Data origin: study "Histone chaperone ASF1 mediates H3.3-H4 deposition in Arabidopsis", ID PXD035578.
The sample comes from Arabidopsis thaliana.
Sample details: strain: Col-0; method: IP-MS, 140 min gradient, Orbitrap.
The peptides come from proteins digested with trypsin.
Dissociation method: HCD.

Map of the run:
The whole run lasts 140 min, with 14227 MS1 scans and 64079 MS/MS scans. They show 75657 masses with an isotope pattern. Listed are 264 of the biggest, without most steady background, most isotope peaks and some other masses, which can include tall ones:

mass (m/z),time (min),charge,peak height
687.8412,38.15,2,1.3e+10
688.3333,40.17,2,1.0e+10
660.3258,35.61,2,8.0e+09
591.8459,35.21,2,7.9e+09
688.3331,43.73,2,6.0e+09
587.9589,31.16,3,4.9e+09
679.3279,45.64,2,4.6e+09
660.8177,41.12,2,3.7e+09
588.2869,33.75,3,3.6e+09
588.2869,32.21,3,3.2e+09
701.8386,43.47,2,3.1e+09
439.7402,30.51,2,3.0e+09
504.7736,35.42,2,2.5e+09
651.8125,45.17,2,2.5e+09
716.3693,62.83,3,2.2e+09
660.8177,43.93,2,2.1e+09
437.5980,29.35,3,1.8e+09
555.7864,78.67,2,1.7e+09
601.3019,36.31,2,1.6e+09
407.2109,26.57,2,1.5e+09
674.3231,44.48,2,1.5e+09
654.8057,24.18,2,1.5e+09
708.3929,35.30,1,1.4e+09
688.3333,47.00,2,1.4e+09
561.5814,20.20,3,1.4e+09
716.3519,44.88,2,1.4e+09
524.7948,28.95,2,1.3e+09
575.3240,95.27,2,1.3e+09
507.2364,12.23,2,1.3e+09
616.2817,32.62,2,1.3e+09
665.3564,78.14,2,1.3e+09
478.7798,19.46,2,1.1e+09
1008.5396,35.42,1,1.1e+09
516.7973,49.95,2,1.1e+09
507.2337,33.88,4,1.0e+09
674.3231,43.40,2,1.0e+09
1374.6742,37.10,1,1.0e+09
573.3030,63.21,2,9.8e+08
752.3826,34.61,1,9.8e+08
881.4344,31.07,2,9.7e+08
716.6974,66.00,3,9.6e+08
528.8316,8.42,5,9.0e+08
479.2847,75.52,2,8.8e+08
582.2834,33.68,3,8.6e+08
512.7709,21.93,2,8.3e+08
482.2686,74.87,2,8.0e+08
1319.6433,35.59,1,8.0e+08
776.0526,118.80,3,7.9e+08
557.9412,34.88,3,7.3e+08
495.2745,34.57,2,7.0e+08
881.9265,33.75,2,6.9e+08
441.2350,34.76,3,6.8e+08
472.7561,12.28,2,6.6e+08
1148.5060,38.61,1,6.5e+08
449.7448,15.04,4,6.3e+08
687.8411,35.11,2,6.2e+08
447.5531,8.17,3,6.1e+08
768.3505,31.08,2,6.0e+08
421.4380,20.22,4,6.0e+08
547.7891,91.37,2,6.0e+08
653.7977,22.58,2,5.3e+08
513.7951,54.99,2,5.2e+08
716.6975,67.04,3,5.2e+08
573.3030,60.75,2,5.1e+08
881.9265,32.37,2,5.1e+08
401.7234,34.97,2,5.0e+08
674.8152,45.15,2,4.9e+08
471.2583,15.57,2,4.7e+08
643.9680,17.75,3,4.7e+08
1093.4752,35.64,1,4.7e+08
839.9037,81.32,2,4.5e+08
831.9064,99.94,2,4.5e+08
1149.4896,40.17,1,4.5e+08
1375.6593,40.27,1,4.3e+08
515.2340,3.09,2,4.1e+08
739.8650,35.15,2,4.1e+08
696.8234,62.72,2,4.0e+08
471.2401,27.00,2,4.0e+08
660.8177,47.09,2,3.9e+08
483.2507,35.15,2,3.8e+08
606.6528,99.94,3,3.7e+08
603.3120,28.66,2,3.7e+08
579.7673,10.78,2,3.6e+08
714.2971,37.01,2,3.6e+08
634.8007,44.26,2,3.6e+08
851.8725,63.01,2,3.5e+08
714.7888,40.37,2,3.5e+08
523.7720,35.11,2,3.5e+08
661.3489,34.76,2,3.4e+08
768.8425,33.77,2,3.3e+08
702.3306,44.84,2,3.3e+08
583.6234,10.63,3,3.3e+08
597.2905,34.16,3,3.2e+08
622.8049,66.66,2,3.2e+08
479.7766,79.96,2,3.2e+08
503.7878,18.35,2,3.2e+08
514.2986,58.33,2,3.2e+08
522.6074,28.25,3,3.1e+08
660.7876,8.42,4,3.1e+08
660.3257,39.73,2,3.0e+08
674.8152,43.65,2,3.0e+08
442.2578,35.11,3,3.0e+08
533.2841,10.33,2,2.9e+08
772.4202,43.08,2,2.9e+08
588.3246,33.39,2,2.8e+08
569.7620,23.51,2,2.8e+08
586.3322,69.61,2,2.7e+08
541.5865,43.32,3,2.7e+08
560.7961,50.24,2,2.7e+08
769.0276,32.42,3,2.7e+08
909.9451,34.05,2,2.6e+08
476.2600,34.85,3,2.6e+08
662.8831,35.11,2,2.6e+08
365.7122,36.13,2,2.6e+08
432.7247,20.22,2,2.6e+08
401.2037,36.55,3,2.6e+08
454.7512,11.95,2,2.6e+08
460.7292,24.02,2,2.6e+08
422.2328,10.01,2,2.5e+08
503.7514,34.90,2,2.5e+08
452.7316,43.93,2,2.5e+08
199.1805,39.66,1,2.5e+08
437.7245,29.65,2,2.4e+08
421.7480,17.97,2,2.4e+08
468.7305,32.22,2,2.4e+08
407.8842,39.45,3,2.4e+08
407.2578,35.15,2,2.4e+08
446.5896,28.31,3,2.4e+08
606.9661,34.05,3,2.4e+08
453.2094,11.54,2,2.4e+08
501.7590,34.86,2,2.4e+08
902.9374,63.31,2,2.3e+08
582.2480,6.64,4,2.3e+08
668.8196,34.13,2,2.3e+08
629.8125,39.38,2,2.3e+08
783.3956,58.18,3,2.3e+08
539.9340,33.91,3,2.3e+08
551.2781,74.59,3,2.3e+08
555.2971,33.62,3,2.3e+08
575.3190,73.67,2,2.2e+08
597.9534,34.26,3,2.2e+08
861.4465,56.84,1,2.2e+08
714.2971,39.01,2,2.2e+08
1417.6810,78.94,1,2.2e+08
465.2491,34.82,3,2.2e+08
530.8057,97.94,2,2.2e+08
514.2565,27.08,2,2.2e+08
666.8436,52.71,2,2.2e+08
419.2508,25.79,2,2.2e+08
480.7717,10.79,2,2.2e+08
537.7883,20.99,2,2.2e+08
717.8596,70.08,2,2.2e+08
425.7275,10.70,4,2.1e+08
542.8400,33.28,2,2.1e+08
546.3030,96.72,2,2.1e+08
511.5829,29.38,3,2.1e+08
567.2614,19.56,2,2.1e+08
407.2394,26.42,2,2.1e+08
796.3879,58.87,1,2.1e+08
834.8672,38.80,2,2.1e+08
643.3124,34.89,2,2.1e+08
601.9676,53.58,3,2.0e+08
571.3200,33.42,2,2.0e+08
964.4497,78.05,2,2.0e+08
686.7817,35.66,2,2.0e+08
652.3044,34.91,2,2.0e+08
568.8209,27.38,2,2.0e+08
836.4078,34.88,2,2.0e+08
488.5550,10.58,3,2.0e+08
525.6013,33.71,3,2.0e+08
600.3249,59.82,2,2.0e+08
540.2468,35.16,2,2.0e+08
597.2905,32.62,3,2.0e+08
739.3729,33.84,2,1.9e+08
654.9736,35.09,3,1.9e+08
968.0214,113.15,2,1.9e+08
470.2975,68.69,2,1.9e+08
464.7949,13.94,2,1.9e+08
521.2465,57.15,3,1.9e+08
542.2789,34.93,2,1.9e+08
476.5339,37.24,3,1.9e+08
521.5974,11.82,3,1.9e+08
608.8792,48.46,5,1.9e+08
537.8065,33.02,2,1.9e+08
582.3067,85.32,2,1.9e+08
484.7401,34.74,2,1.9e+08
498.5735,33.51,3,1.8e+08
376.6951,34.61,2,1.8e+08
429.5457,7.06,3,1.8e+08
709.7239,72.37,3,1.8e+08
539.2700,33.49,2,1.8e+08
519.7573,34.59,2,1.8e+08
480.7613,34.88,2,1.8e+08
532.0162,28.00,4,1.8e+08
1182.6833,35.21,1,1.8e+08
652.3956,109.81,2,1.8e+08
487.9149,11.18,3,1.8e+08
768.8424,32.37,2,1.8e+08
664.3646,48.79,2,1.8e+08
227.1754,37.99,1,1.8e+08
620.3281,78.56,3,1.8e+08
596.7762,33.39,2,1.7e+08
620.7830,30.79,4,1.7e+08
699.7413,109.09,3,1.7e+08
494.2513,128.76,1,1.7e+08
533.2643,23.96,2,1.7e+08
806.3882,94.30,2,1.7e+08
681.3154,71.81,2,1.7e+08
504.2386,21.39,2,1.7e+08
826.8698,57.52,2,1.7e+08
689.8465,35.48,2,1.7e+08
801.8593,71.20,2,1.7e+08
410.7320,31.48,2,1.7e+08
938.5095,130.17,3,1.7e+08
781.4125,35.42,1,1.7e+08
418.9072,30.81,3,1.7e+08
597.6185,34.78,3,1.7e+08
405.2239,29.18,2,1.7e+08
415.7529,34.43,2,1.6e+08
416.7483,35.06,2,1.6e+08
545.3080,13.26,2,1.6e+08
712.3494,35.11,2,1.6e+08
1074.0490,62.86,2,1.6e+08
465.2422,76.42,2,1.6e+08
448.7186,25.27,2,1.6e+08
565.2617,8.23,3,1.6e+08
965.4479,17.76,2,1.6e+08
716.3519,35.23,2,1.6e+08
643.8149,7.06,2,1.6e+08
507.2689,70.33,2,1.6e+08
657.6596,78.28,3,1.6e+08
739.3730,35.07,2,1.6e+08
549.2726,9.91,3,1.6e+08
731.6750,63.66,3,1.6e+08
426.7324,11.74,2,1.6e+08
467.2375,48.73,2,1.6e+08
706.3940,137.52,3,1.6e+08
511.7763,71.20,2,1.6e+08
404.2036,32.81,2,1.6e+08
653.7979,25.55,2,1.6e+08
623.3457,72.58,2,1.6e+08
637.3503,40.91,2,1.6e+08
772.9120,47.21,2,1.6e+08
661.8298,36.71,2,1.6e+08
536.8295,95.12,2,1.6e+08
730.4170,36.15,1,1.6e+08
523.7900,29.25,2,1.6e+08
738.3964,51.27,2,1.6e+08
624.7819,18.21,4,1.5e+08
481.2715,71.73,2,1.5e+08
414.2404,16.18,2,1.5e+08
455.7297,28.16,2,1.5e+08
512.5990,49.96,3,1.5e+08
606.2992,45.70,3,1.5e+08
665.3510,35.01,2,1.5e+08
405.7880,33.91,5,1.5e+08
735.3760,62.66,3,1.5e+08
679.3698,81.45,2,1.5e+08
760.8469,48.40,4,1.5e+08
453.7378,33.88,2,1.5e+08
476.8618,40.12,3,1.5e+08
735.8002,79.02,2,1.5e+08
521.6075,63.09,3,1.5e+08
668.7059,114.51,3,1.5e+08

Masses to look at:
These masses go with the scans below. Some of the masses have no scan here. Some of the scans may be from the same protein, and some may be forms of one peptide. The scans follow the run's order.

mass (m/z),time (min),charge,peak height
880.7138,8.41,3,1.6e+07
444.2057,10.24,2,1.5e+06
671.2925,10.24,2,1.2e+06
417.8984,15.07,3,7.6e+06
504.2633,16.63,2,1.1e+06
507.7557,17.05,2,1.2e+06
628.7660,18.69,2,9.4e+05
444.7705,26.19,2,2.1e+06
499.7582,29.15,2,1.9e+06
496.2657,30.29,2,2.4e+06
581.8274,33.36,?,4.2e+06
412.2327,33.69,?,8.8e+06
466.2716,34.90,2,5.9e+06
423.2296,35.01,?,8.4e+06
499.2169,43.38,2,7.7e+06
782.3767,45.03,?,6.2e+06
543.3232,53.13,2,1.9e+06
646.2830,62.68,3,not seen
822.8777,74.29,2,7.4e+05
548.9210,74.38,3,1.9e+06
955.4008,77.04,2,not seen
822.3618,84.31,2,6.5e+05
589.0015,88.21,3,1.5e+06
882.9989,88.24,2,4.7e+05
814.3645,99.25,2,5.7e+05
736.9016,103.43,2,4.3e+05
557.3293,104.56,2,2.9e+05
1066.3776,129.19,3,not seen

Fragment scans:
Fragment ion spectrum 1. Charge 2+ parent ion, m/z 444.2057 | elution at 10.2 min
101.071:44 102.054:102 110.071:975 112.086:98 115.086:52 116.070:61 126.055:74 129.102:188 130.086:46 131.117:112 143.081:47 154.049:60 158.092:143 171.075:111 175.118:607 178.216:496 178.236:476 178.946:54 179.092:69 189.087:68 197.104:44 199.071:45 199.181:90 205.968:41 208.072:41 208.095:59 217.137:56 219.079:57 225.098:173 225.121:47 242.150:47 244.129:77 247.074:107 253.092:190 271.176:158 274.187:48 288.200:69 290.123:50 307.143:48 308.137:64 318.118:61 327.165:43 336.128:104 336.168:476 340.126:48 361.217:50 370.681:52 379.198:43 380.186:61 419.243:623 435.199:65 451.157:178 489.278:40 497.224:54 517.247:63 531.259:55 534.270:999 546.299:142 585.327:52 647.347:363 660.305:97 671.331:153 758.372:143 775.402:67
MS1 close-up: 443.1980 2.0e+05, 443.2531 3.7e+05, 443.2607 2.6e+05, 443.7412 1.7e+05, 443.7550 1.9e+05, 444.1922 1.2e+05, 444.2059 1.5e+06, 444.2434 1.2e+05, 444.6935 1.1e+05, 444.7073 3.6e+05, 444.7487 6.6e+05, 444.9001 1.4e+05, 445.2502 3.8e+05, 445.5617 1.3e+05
Annotated peaks: y1 +R = 175.118, y2 +L = 288.200, y3 +M = 419.243, y4 +D = 534.270, y5 +H = 671.331, y5^2 = 336.168, y6 +S = 758.372, y1-17 = 158.092, y2-17 = 271.176, y4-17 = 517.247, y5-18^2 = 327.165, y6-18^2 = 370.681, b2-18 = 199.071, b3-18 = 336.128, b4-18 = 451.157, a1 = 102.054, a2 = 189.087, precursor-18^2 = 435.199, internal SH-28 = 197.104, internal DM-28 = 219.079, internal SH = 225.098, internal DM = 247.074, internal HD = 253.092, internal SHD = 340.126, immonium H = 110.071, immonium R-17 = 112.086
Sequences that fit:
  ESHDMLR | 98%
From: Stress-response A/B barrel domain-containing protein At5g22580 (At5g22580, Q9FK81)

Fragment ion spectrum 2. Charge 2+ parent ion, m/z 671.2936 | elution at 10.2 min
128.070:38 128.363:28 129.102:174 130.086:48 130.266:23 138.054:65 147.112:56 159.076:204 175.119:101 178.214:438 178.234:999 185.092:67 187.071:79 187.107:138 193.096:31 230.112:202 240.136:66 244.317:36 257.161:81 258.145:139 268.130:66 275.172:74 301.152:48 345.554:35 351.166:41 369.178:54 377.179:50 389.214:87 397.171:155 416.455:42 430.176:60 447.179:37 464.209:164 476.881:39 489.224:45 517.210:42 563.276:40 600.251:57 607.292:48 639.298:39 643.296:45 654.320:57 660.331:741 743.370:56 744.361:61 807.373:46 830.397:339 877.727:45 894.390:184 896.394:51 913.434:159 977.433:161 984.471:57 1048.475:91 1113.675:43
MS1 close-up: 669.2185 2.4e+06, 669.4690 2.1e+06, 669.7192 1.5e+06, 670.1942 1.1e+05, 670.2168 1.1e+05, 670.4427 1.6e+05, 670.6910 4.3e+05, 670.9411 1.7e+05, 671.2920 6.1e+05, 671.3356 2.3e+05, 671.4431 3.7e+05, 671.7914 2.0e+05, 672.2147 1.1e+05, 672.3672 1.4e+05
Annotated peaks: y1 +R = 175.119, y3 +SD = 377.179, y4 +S = 464.209, y5 +V = 563.276, y6 +P = 660.331, y7 +M(ox) = 807.373, y8 +S = 894.390, b2 +TG = 159.076, b3 +A = 230.112, b4 +A = 301.152, y4-17 = 447.179, y6-17 = 643.296, y7-64 = 743.370, y8-64 = 830.397, y9-64 = 977.433, y10-64 = 1048.475, b5-18 = 430.176, b6-18 = 517.210
Sequences that fit:
  TGAAM(ox)SM(ox)PVSSDR | 99%
From: SNW/SKI-interacting protein (SKIP, O80653)

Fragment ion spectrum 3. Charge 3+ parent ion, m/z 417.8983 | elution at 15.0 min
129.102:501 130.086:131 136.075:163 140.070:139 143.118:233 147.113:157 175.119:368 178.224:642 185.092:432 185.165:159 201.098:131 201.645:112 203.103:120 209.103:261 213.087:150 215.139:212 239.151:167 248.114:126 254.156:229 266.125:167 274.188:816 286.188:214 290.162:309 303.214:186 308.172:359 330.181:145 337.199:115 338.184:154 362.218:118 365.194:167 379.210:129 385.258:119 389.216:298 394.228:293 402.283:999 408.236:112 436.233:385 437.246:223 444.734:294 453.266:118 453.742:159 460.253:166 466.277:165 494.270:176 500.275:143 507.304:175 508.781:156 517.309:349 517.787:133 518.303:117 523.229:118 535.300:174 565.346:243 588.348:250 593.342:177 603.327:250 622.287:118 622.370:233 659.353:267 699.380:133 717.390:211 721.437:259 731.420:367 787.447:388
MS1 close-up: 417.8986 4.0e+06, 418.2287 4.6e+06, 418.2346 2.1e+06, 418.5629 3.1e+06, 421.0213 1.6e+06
Annotated peaks: y1 +K = 147.113, y2 +R = 303.214, y3 +V = 402.283, y3^2 = 201.645, y4 +D = 517.309, y5 +A = 588.348, y6 +E = 717.390, y8^2 +GV = 437.246, b3 +GLH = 308.172, b4 +A = 379.210, b5 +G = 436.233, b6 +V = 535.300, y1-18 = 129.102, y1-17 = 130.086, y2-17 = 286.188, y3-17 = 385.258, y6-18 = 699.380, b3-18 = 290.162, a2 = 143.118, a5 = 408.236, a6 = 507.304, internal HAG = 266.125, internal HAGV = 365.194
Sequences that fit:
  GLHAGVEADVRK | 99%
From: Splicing factor Cactin (CTN, F4I2J8)

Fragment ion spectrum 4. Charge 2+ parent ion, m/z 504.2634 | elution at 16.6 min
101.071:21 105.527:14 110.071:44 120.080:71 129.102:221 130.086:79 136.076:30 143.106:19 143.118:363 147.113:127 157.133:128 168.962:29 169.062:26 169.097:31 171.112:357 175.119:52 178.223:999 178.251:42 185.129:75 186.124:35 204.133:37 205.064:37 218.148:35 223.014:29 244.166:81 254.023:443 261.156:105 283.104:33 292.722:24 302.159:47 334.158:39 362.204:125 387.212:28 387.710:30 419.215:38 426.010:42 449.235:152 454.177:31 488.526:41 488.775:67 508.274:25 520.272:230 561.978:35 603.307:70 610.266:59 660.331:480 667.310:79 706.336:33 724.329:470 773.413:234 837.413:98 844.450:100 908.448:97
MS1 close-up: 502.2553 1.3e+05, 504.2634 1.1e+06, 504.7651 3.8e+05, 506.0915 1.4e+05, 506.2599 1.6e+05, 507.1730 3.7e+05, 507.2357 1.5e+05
Annotated peaks: y1 +K = 147.113, y2 +G = 204.133, y3 +G = 261.156, y4 +T = 362.204, y5 +S = 449.235, y6 +A = 520.272, y7 +M(ox) = 667.310, y7^2 = 334.158, y8 +G = 724.329, y9 +L = 837.413, y9^2 = 419.215, y10 +A = 908.448, b2 +VA = 171.112, y1-18 = 129.102, y1-17 = 130.086, y2-18 = 186.124, y7-64 = 603.307, y7-64^2 = 302.159, y8-64 = 660.331, y9-64 = 773.413, y9-64^2 = 387.212, y10-64 = 844.450, a2 = 143.118
Sequences that fit:
  VALGM(ox)ASTGGK | 99%
From: SNW/SKI-interacting protein (SKIP, O80653)

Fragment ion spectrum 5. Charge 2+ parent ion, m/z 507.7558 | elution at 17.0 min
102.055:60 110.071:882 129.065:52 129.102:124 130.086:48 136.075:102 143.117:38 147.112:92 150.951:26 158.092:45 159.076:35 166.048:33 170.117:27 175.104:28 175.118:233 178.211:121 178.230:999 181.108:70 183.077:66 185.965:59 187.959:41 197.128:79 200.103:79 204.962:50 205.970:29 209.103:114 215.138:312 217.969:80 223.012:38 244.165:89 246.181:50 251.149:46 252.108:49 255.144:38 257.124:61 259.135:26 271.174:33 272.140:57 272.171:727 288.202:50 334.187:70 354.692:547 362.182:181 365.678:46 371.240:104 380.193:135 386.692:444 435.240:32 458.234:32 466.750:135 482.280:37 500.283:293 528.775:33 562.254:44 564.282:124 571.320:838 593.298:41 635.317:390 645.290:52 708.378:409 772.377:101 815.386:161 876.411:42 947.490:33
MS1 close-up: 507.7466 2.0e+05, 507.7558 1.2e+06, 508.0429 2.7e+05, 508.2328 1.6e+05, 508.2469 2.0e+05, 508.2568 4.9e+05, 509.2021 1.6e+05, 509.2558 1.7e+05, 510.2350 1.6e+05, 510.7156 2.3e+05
Annotated peaks: y1 +R = 175.118, y2 +L = 288.202, y3 +M(ox) = 435.240, y4 +E = 564.282, y5 +A = 635.317, y6 +H = 772.377, y6^2 = 386.692, b3 +EIH = 380.193, y1-17 = 158.092, y2-17 = 271.174, y3-64 = 371.240, y4-64 = 500.283, y5-64 = 571.320, y6-64 = 708.378, y6-64^2 = 354.692, b3-18 = 362.182, a1 = 102.055, a2 = 215.138, immonium H = 110.071
Sequences that fit:
  EIHAEM(ox)LR | 99%
From: Splicing factor Cactin (CTN, F4I2J8)

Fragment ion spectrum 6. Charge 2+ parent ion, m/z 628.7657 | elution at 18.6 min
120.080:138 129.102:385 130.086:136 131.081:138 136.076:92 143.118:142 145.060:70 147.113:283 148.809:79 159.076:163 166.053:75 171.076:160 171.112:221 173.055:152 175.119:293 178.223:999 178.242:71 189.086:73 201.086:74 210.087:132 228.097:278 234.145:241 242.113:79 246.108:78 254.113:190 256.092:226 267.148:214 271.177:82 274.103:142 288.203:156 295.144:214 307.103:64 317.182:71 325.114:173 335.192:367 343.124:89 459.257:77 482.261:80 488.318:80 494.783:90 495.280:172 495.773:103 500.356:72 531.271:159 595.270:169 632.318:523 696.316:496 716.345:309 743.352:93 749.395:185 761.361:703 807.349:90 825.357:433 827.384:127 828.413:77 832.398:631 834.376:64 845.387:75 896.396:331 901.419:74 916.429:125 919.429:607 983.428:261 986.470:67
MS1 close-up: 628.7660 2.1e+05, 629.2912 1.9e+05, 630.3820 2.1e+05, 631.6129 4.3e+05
Annotated peaks: y1 +R = 175.119, y2 +I = 288.203, y4 +C(cam)M(ox) = 595.270, y5 +T = 696.316, y6 +E = 825.357, y7 +A = 896.396, y8 +S = 983.428, b2 +DG = 173.055, b3 +T = 274.103, y2-17 = 271.177, y4-64 = 531.271, y5-64 = 632.318, y6-64 = 761.361, y6-18 = 807.349, y7-64 = 832.398, y8-64 = 919.429, b3-18 = 256.092, b4-18 = 343.124, a2 = 145.060, a3 = 246.108
Sequences that fit:
  DGTSAETC(cam)M(ox)IR | 99%
From: Splicing factor Cactin (CTN, F4I2J8)

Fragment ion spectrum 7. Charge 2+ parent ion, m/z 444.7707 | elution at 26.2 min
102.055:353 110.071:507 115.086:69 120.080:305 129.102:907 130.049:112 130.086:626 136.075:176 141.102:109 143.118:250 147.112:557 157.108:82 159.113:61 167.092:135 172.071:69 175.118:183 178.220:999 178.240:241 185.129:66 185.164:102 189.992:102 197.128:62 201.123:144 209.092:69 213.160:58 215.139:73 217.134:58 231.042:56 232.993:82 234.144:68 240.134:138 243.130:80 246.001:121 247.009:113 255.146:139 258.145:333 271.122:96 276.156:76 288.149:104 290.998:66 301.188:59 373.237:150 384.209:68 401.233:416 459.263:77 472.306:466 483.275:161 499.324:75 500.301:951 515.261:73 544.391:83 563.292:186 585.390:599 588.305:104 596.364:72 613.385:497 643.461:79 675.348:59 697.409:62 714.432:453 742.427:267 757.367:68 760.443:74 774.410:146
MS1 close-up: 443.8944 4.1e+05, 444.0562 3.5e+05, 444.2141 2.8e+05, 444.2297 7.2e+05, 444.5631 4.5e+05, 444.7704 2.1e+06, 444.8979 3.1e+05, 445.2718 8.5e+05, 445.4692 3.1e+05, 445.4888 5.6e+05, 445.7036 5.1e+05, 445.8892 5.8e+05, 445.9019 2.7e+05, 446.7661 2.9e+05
Annotated peaks: y1 +K = 147.112, y2 +E = 276.156, b2 +RM = 288.149, b3 +I = 401.233, b4 +V = 500.301, b5 +L = 613.385, b6 +E = 742.427, y1-18 = 129.102, y1-17 = 130.086, y2-18 = 258.145, b2-17 = 271.122, b3-17 = 384.209, b4-17 = 483.275, b5-17 = 596.364, a3 = 373.237, a4 = 472.306, a5 = 585.390, a6 = 714.432, immonium E = 102.055
Sequences that fit:
  RMIVLEK | 85%
From: Splicing factor Cactin (CTN, F4I2J8)

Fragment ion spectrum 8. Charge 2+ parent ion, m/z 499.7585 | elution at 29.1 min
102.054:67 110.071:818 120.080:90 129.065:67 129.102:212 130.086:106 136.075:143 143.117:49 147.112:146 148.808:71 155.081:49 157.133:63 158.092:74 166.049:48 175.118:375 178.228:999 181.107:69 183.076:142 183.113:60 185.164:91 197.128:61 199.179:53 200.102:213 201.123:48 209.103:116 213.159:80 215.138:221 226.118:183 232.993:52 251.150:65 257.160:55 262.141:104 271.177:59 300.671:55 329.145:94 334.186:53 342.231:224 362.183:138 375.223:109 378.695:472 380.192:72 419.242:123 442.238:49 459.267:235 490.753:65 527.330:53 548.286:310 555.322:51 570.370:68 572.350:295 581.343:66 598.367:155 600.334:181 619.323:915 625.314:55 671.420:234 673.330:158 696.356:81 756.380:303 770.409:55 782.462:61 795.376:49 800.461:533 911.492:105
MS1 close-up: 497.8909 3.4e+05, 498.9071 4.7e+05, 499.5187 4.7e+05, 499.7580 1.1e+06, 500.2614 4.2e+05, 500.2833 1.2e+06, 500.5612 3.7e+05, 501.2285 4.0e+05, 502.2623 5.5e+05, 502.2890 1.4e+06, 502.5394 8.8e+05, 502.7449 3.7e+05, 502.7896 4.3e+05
Relative to scan 5, the neutral mass is about 15.99 Da lighter. Recurring here: scan 5's b3 and y1. Moved by the same mass, divided by the ion's charge: scan 5's y3 to 419.242, y4 to 548.286, y5 to 619.323, y6 to 756.380, y6^2 to 378.695.
Annotated peaks: y1 +R = 175.118, y3 +ML = 419.242, y4 +E = 548.286, y5 +A = 619.323, y6 +H = 756.380, y6^2 = 378.695, b3 +EIH = 380.192, b4^2 +A = 226.118, y1-17 = 158.092, y2-17 = 271.177, b3-18 = 362.183, a1 = 102.054, a2 = 215.138, precursor-18^2 = 490.753, internal HA-28 = 181.107, internal HA = 209.103, internal IH = 251.150, immonium H = 110.071
Sequences that fit:
  EIHAEMLR | 98%
From: Splicing factor Cactin (CTN, F4I2J8)

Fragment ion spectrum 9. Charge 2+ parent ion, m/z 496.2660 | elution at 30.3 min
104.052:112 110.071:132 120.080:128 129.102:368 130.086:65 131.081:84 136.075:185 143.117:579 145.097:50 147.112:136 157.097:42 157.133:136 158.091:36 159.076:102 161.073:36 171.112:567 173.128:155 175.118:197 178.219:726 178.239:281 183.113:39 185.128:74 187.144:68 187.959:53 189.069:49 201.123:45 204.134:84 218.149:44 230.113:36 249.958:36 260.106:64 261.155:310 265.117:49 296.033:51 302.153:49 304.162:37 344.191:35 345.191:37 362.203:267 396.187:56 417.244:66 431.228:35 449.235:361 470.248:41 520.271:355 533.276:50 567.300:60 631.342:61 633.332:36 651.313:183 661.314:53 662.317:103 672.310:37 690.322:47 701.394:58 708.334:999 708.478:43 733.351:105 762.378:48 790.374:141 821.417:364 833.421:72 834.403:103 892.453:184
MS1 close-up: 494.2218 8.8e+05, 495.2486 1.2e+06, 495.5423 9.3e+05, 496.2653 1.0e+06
Compared with scan 4, the neutral mass is about 15.99 Da lighter. Recurring here: that scan's b2, y1, y2, y3, y4, y5 and y6. Shifted by that mass: scan 4's y7 to 651.313, y8 to 708.334, y9 to 821.417, y10 to 892.453.
Annotated peaks: y1 +K = 147.112, y2 +G = 204.134, y3 +G = 261.155, y4 +T = 362.203, y5 +S = 449.235, y6 +A = 520.271, y7 +M = 651.313, y8 +G = 708.334, y9 +L = 821.417, y10 +A = 892.453, b2 +VA = 171.112, y1-18 = 129.102, y1-17 = 130.086, y4-18 = 344.191, y5-18 = 431.228, y8-18 = 690.322, a2 = 143.117, internal AS-28 = 131.081, internal AL-28 = 157.133, internal AS = 159.076, internal GM-28 = 161.073, internal AL = 185.128, internal GM = 189.069, internal GMA = 260.106, internal LGM = 302.153, immonium M = 104.052
Sequences that fit:
  VALGMASTGGK | 99%
From: SNW/SKI-interacting protein (SKIP, O80653)

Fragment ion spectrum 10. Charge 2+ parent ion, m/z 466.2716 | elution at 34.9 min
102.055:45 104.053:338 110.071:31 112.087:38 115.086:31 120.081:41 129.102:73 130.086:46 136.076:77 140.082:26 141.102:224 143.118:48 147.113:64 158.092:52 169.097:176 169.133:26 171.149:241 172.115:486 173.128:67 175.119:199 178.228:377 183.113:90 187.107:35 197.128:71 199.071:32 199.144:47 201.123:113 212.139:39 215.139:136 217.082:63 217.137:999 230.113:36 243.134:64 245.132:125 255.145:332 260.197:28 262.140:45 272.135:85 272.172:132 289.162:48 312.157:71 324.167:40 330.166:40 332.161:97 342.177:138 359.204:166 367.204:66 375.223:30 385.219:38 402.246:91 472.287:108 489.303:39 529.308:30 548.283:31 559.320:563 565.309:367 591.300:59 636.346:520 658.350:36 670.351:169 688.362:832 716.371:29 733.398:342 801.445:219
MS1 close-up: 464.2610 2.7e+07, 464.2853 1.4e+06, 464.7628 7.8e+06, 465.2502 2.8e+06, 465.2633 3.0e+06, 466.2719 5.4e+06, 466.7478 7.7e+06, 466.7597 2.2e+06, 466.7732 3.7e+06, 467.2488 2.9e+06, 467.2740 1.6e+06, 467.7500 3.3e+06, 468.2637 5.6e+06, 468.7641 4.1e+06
Annotated peaks: y1 +R = 175.119, y2 +N = 289.162, y3 +L = 402.246, y4 +Y = 565.309, y5 +A = 636.346, y6 +P = 733.398, y6^2 = 367.204, b2 +VV = 199.144, y1-17 = 158.092, y2-17 = 272.135, y3-17 = 385.219, y4-17 = 548.283, y6-17 = 716.371, a2 = 171.149, internal PAY = 332.161, immonium R-17 = 112.087, immonium Y = 136.076
Sequences that fit:
  VVPAYLNR | 99%
From: SNW/SKI-interacting protein (SKIP, O80653)
Likely co-fragmented peptide: MLESISPR, charge 2, m/z 466.75; its peaks: b2 = 245.132, y2 = 272.172, y3 = 359.204, y4 = 472.287, y5 = 559.320, y6 = 688.362, y7 = 801.445

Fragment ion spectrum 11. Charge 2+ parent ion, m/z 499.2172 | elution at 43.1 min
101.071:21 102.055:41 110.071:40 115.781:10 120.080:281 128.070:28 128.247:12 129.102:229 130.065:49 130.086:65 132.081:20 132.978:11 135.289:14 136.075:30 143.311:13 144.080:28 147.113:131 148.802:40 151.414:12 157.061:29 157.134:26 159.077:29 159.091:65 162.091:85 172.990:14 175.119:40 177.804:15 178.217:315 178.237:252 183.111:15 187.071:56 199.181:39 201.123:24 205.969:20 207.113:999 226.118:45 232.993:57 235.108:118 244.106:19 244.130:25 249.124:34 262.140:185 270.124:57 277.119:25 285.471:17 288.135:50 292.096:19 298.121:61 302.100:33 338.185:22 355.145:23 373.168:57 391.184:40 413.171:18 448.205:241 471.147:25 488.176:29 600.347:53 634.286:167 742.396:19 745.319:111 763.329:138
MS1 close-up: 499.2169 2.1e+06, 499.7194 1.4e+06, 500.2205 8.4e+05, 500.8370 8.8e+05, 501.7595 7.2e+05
Annotated peaks: y1 +K = 147.113, y2 +D = 262.140, y3 +E = 391.184, y4 +G = 448.205, y5 +W = 634.286, y6 +E = 763.329, b2 +SF = 235.108, y1-18 = 129.102, y1-17 = 130.086, y2-18 = 244.130, y3-18 = 373.168, y6-18 = 745.319, a2 = 207.113, internal GE-28 = 159.077, internal GE = 187.071, internal FE-28 = 249.124, internal FE = 277.119, internal GED = 302.100, internal WGED = 488.176, immonium E = 102.055, immonium F = 120.080, immonium W = 159.091
Sequences that fit:
  SFEWGEDK | 99%
From: Stress-response A/B barrel domain-containing protein At5g22580 (At5g22580, Q9FK81)

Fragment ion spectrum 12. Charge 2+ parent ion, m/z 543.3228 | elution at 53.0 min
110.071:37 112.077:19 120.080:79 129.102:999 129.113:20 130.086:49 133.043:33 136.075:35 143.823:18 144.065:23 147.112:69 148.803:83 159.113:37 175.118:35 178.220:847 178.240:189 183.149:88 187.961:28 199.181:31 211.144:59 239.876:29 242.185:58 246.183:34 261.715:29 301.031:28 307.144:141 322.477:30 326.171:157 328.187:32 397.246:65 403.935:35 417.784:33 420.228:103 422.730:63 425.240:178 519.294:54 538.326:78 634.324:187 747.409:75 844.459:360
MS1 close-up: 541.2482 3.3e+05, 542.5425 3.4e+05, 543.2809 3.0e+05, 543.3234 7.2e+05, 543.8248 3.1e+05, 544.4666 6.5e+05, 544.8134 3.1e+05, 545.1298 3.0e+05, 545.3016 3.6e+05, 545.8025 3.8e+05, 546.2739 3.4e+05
Annotated peaks: y1 +K = 147.112, y2 +C(cam) = 307.144, y3 +L = 420.228, y4 +V = 519.294, y5 +D = 634.324, y6 +I = 747.409, y7 +P = 844.459, y7^2 = 422.730, b2 +LK = 242.185, y1-18 = 129.102, y1-17 = 130.086, internal PID = 326.171, internal IDV = 328.187, internal PIDV = 425.240, internal PIDVL = 538.326, immonium C(cam) = 133.043
Sequences that fit:
  LKPIDVLC(cam)K | 99%
From: Splicing factor Cactin (CTN, F4I2J8)

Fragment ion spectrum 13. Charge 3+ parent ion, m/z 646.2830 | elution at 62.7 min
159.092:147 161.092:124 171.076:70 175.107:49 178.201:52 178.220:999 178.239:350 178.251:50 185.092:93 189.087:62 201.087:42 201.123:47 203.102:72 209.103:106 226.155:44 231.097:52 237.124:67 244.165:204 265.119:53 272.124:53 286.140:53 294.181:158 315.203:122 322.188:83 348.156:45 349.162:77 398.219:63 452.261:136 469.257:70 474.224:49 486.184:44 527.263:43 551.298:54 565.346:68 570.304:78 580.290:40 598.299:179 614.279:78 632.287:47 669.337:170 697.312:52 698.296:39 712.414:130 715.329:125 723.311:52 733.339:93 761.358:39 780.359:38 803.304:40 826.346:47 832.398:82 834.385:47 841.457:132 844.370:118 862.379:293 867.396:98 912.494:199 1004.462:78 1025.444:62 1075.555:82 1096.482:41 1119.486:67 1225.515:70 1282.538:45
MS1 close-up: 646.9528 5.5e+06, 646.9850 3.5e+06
Annotated peaks: y2 +FK = 294.181, y4 +AW = 551.298, y6 +ND = 780.359, y7 +S = 867.396, y8 +H = 1004.462, y9 +D = 1119.486, y10 +Y = 1282.538, y11^2 +Y = 723.311, b2 +ST = 189.087, b2-18 = 171.076, b3-18 = 272.124, b5-18 = 474.224, a2 = 161.092, immonium W = 159.092
Sequences that fit:
  STTTTYYDHSNDAWFK | 99%
From: SNW/SKI-interacting protein (SKIP, O80653)

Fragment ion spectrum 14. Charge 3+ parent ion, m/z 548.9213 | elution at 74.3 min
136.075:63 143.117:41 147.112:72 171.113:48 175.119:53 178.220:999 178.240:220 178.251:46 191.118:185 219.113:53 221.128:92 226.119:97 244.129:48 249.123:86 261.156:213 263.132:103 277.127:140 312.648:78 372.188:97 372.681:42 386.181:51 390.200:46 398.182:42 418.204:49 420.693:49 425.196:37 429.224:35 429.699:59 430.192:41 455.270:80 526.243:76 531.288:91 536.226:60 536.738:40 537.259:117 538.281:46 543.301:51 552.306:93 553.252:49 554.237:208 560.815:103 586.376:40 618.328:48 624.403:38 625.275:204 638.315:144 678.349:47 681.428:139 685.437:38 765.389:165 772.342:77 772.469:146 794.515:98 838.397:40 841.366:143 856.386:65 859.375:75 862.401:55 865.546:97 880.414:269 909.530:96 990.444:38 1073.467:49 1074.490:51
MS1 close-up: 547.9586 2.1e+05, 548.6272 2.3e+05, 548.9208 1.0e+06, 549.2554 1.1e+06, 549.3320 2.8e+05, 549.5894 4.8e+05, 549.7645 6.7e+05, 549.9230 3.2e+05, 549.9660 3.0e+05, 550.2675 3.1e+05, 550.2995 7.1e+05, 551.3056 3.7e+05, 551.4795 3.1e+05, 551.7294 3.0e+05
Annotated peaks: y1 +K = 147.112, y2 +N = 261.156, y3 +E = 390.200, y4 +F = 537.259, y5 +T = 638.315, y7 +SM = 856.386, y9 +AF = 1074.490, y2-17 = 244.129, y3-18 = 372.188, b5-18 = 553.252, b5-17 = 554.237, b5-18^2 = 277.127, b6-17 = 625.275, b6-18^2 = 312.648, b7-17 = 772.342, b7-18^2 = 386.181, b8-17 = 859.375, b8-18^2 = 429.699, b8-17^2 = 430.192
Sequences that fit:
  QGFTHAFSMTFENK | 99%
From: Stress-response A/B barrel domain-containing protein At5g22580 (At5g22580, Q9FK81)

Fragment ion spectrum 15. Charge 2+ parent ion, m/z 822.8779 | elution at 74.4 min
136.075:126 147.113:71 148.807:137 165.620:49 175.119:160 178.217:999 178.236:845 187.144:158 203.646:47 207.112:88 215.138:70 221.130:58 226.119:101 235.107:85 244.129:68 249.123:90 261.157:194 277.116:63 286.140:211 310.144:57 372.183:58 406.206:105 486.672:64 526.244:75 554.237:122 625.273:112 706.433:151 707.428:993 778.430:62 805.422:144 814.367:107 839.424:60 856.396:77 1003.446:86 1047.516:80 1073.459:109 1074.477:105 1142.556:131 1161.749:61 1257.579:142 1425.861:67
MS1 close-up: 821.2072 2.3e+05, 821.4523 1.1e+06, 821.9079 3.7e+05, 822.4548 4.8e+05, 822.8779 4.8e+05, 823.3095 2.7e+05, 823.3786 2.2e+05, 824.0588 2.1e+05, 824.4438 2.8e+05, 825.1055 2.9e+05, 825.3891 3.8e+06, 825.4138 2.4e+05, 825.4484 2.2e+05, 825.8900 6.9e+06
Same neutral mass as scan 14, at another charge and at about the same time. Shared peaks include scan 14's y1, y2, y7 and y9.
Annotated peaks: y1 +K = 147.113, y2 +N = 261.157, y7 = 856.396, y8 +F = 1003.446, y9 +A = 1074.477, y2-17 = 244.129, y3-18 = 372.183, b5-17 = 554.237, b6-17 = 625.273, precursor-17^2 = 814.367
Sequences that fit:
  QGFTHAFSMTFENK | 90%
From: Stress-response A/B barrel domain-containing protein At5g22580 (At5g22580, Q9FK81)

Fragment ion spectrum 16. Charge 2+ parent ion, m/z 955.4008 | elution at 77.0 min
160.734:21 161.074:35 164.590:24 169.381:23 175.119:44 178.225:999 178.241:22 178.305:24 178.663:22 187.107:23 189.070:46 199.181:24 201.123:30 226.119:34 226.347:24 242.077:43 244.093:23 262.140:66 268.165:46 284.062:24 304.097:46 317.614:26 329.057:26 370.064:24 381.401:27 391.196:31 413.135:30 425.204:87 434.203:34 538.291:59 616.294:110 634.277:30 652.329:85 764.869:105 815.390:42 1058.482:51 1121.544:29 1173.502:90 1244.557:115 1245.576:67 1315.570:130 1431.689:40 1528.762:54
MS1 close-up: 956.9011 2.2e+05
Annotated peaks: y2 +DK = 262.140, y3 +Y = 425.204, y4 +L = 538.291, y5 +N = 652.329, y6 +Y = 815.390, y8 +DQ = 1058.482, y9 +D = 1173.502, y10 +A = 1244.557, y11 +A = 1315.570, b2 +GM = 189.070, b3 +D = 304.097, a2 = 161.074, internal YNL = 391.196
Sequences that fit:
  GMDSGFAADDQYNLYDK | 99%
From: SNW/SKI-interacting protein (SKIP, O80653)

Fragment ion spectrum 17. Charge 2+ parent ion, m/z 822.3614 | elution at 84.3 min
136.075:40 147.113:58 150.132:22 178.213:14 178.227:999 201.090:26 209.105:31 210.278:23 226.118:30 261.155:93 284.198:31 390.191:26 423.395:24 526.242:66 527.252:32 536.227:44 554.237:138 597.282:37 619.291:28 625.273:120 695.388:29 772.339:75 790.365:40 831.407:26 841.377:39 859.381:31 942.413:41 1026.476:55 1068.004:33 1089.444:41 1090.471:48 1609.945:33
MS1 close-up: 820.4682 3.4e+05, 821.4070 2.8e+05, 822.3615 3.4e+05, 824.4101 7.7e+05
Relative to scan 14, this peptide measures about 1.03 Da lighter. The peaks in common include that scan's y1, y2 and y3.
Annotated peaks: y1 +K = 147.113, y2 +N = 261.155, y3 +E = 390.191, y9 = 1090.471, b5 = 554.237, b6 +A = 625.273, b7 +F = 772.339, b8 +S = 859.381, b5-18 = 536.227, b8-18 = 841.377, b9-64 = 942.413, b10-18 = 1089.444, a5 = 526.242, a6 = 597.282, precursor-64^2 = 790.365
Sequences that fit:
  (pyro)-QGFTHAFSM(ox)TFENK | 99%
From: Stress-response A/B barrel domain-containing protein At5g22580 (At5g22580, Q9FK81)

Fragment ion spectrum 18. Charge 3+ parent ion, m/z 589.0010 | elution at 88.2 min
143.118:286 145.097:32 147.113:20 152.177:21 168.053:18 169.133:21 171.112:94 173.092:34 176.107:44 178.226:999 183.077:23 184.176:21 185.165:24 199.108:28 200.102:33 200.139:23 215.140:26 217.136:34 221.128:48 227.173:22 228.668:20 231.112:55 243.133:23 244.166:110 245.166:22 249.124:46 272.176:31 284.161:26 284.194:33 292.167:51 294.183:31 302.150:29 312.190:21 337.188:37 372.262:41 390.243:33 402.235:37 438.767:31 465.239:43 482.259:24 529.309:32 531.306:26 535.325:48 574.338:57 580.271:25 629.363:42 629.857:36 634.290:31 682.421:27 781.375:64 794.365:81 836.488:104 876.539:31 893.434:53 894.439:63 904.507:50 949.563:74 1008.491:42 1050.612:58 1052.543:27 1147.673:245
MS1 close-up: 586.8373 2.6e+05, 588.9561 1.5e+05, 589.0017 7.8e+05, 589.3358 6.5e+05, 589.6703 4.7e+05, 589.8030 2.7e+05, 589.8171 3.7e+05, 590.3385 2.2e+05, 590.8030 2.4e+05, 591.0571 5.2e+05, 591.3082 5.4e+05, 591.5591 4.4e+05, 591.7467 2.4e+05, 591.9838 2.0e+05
Annotated peaks: y1 +K = 147.113, y2 +P = 244.166, y3 +K = 372.262, y4 +Y = 535.325, y7 +STL = 836.488, y8 +L = 949.563, y9 +T = 1050.612, y10 +P = 1147.673, y10^2 = 574.338, b2 +GL = 171.112, y11-18^2 = 629.363, y11-17^2 = 629.857, a2 = 143.118, internal PTL-18 = 294.183, internal PTL = 312.190
Sequences that fit:
  GLFTAQPTLSTLYKPK | 99%
From: SNW/SKI-interacting protein (SKIP, O80653)

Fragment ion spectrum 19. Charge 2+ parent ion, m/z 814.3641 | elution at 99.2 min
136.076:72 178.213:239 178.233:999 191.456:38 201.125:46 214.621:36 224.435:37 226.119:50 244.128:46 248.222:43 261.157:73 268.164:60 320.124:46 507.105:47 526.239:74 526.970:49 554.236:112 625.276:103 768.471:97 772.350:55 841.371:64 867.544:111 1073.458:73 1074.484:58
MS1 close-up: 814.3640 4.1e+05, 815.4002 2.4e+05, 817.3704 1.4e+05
Compared with scan 17, this peptide measures about 15.99 Da lighter. Shared peaks include scan 17's b5, b6, b7 and y2. Moved by the same mass: scan 17's y9 to 1074.484.
Annotated peaks: y2 +NK = 261.157, y9 = 1074.484, b5 = 554.236, b6 +A = 625.276, b7 +F = 772.350, y2-17 = 244.128, b8-18 = 841.371, b10-18 = 1073.458, a5 = 526.239
Sequences that fit:
  (pyro)-QGFTHAFSMTFENK | 90%
From: Stress-response A/B barrel domain-containing protein At5g22580 (At5g22580, Q9FK81)

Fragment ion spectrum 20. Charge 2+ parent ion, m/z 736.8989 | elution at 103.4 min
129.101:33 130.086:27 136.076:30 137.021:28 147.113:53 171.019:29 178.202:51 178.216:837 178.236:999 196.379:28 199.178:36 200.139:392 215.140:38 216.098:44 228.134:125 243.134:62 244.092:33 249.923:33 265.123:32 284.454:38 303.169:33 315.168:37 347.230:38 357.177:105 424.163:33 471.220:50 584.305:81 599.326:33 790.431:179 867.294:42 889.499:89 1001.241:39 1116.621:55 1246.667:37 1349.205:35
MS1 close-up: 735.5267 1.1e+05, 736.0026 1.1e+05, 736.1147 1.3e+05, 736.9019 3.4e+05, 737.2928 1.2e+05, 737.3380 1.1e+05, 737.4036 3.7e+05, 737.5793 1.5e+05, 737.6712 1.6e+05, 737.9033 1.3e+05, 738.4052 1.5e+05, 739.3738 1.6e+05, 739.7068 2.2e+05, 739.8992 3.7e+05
Annotated peaks: y1 +K = 147.113, y3 +TV = 347.230, y7 = 790.431, y8 +V = 889.499, y10 +NL = 1116.621, b2 +(cam)-GL = 228.134, b3 +E = 357.177, b4 +N = 471.220, b5 +L = 584.305, y1-18 = 129.101, y1-17 = 130.086, a2 = 200.139, internal VSQ = 315.168
Sequences that fit:
  (cam)-GLENLVSQIDTVK | 75%
From: Stress-response A/B barrel domain-containing protein At5g22580 (At5g22580, Q9FK81), if the peptide is right

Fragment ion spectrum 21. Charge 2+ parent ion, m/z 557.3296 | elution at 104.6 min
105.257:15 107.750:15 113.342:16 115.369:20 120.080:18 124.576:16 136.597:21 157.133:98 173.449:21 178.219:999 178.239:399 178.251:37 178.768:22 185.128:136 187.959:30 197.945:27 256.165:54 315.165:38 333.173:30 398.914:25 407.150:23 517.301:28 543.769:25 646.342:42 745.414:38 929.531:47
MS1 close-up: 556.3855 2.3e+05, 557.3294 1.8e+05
Annotated peaks: y3 +EGK = 333.173, y5 +AL = 517.301, y6 +E = 646.342, y7 +V = 745.414, y9 +AL = 929.531, b2 +AL = 185.128, b3 +A = 256.165, y3-18 = 315.165, a2 = 157.133
Sequences that fit:
  ALALVEALEGK | 99%
From: E3 UFM1-protein ligase 1 homolog (At3g46220, Q9LX73)

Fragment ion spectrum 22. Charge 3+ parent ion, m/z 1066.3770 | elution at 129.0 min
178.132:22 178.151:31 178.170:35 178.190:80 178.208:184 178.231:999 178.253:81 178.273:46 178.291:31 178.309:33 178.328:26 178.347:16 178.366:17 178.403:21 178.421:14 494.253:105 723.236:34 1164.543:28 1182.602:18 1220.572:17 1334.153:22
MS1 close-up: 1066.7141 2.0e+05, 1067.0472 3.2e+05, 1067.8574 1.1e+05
Annotated peaks: none
Sequences that fit: no reliable match

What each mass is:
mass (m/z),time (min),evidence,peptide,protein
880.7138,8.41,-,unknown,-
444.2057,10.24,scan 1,ESHDMLR,At5g22580
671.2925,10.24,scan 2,TGAAM(ox)SM(ox)PVSSDR,SKIP
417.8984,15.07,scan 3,GLHAGVEADVRK,CTN
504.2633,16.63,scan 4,VALGM(ox)ASTGGK,SKIP
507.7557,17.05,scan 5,EIHAEM(ox)LR,CTN
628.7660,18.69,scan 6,DGTSAETC(cam)M(ox)IR,CTN
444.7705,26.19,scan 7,RMIVLEK,CTN
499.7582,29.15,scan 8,EIHAEMLR,CTN
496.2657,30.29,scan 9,VALGMASTGGK,SKIP
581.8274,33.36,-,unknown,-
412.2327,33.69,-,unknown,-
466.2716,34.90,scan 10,VVPAYLNR,SKIP
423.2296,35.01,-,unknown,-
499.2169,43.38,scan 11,SFEWGEDK,At5g22580
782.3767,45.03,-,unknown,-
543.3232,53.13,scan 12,LKPIDVLC(cam)K,CTN
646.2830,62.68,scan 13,STTTTYYDHSNDAWFK,SKIP
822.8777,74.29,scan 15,QGFTHAFSMTFENK,At5g22580
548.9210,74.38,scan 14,QGFTHAFSMTFENK,At5g22580
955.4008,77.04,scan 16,GMDSGFAADDQYNLYDK,SKIP
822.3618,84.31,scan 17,(pyro)-QGFTHAFSM(ox)TFENK,At5g22580
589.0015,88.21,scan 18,GLFTAQPTLSTLYKPK,SKIP
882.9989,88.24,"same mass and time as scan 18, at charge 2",GLFTAQPTLSTLYKPK,SKIP
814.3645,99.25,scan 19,(pyro)-QGFTHAFSMTFENK,At5g22580
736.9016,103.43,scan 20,(cam)-GLENLVSQIDTVK (uncertain),"At5g22580, if the peptide is right"
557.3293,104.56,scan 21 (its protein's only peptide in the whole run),ALALVEALEGK,At3g46220 (rests on one peptide)
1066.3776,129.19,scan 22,unknown,-

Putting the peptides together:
- Scans 1, 11, 14, 15, 17 and 19: 3 peptides of Stress-response A/B barrel domain-containing protein At5g22580 (At5g22580, Q9FK81). These scans cover residues 39-67 of its 111 residues. Scan 20 may belong here too.
- Scans 2, 4, 9, 10, 13, 16 and 18: 6 peptides of SNW/SKI-interacting protein (SKIP, O80653). These scans cover residues 12-27, 45-52, 347-359, 442-452 and 469-501 of its 613 residues.
- Scans 3, 5, 6, 7, 8 and 12: 5 peptides of Splicing factor Cactin (CTN, F4I2J8). These scans cover residues 229-237, 372-383, 433-440, 533-539 and 657-667 of its 716 residues.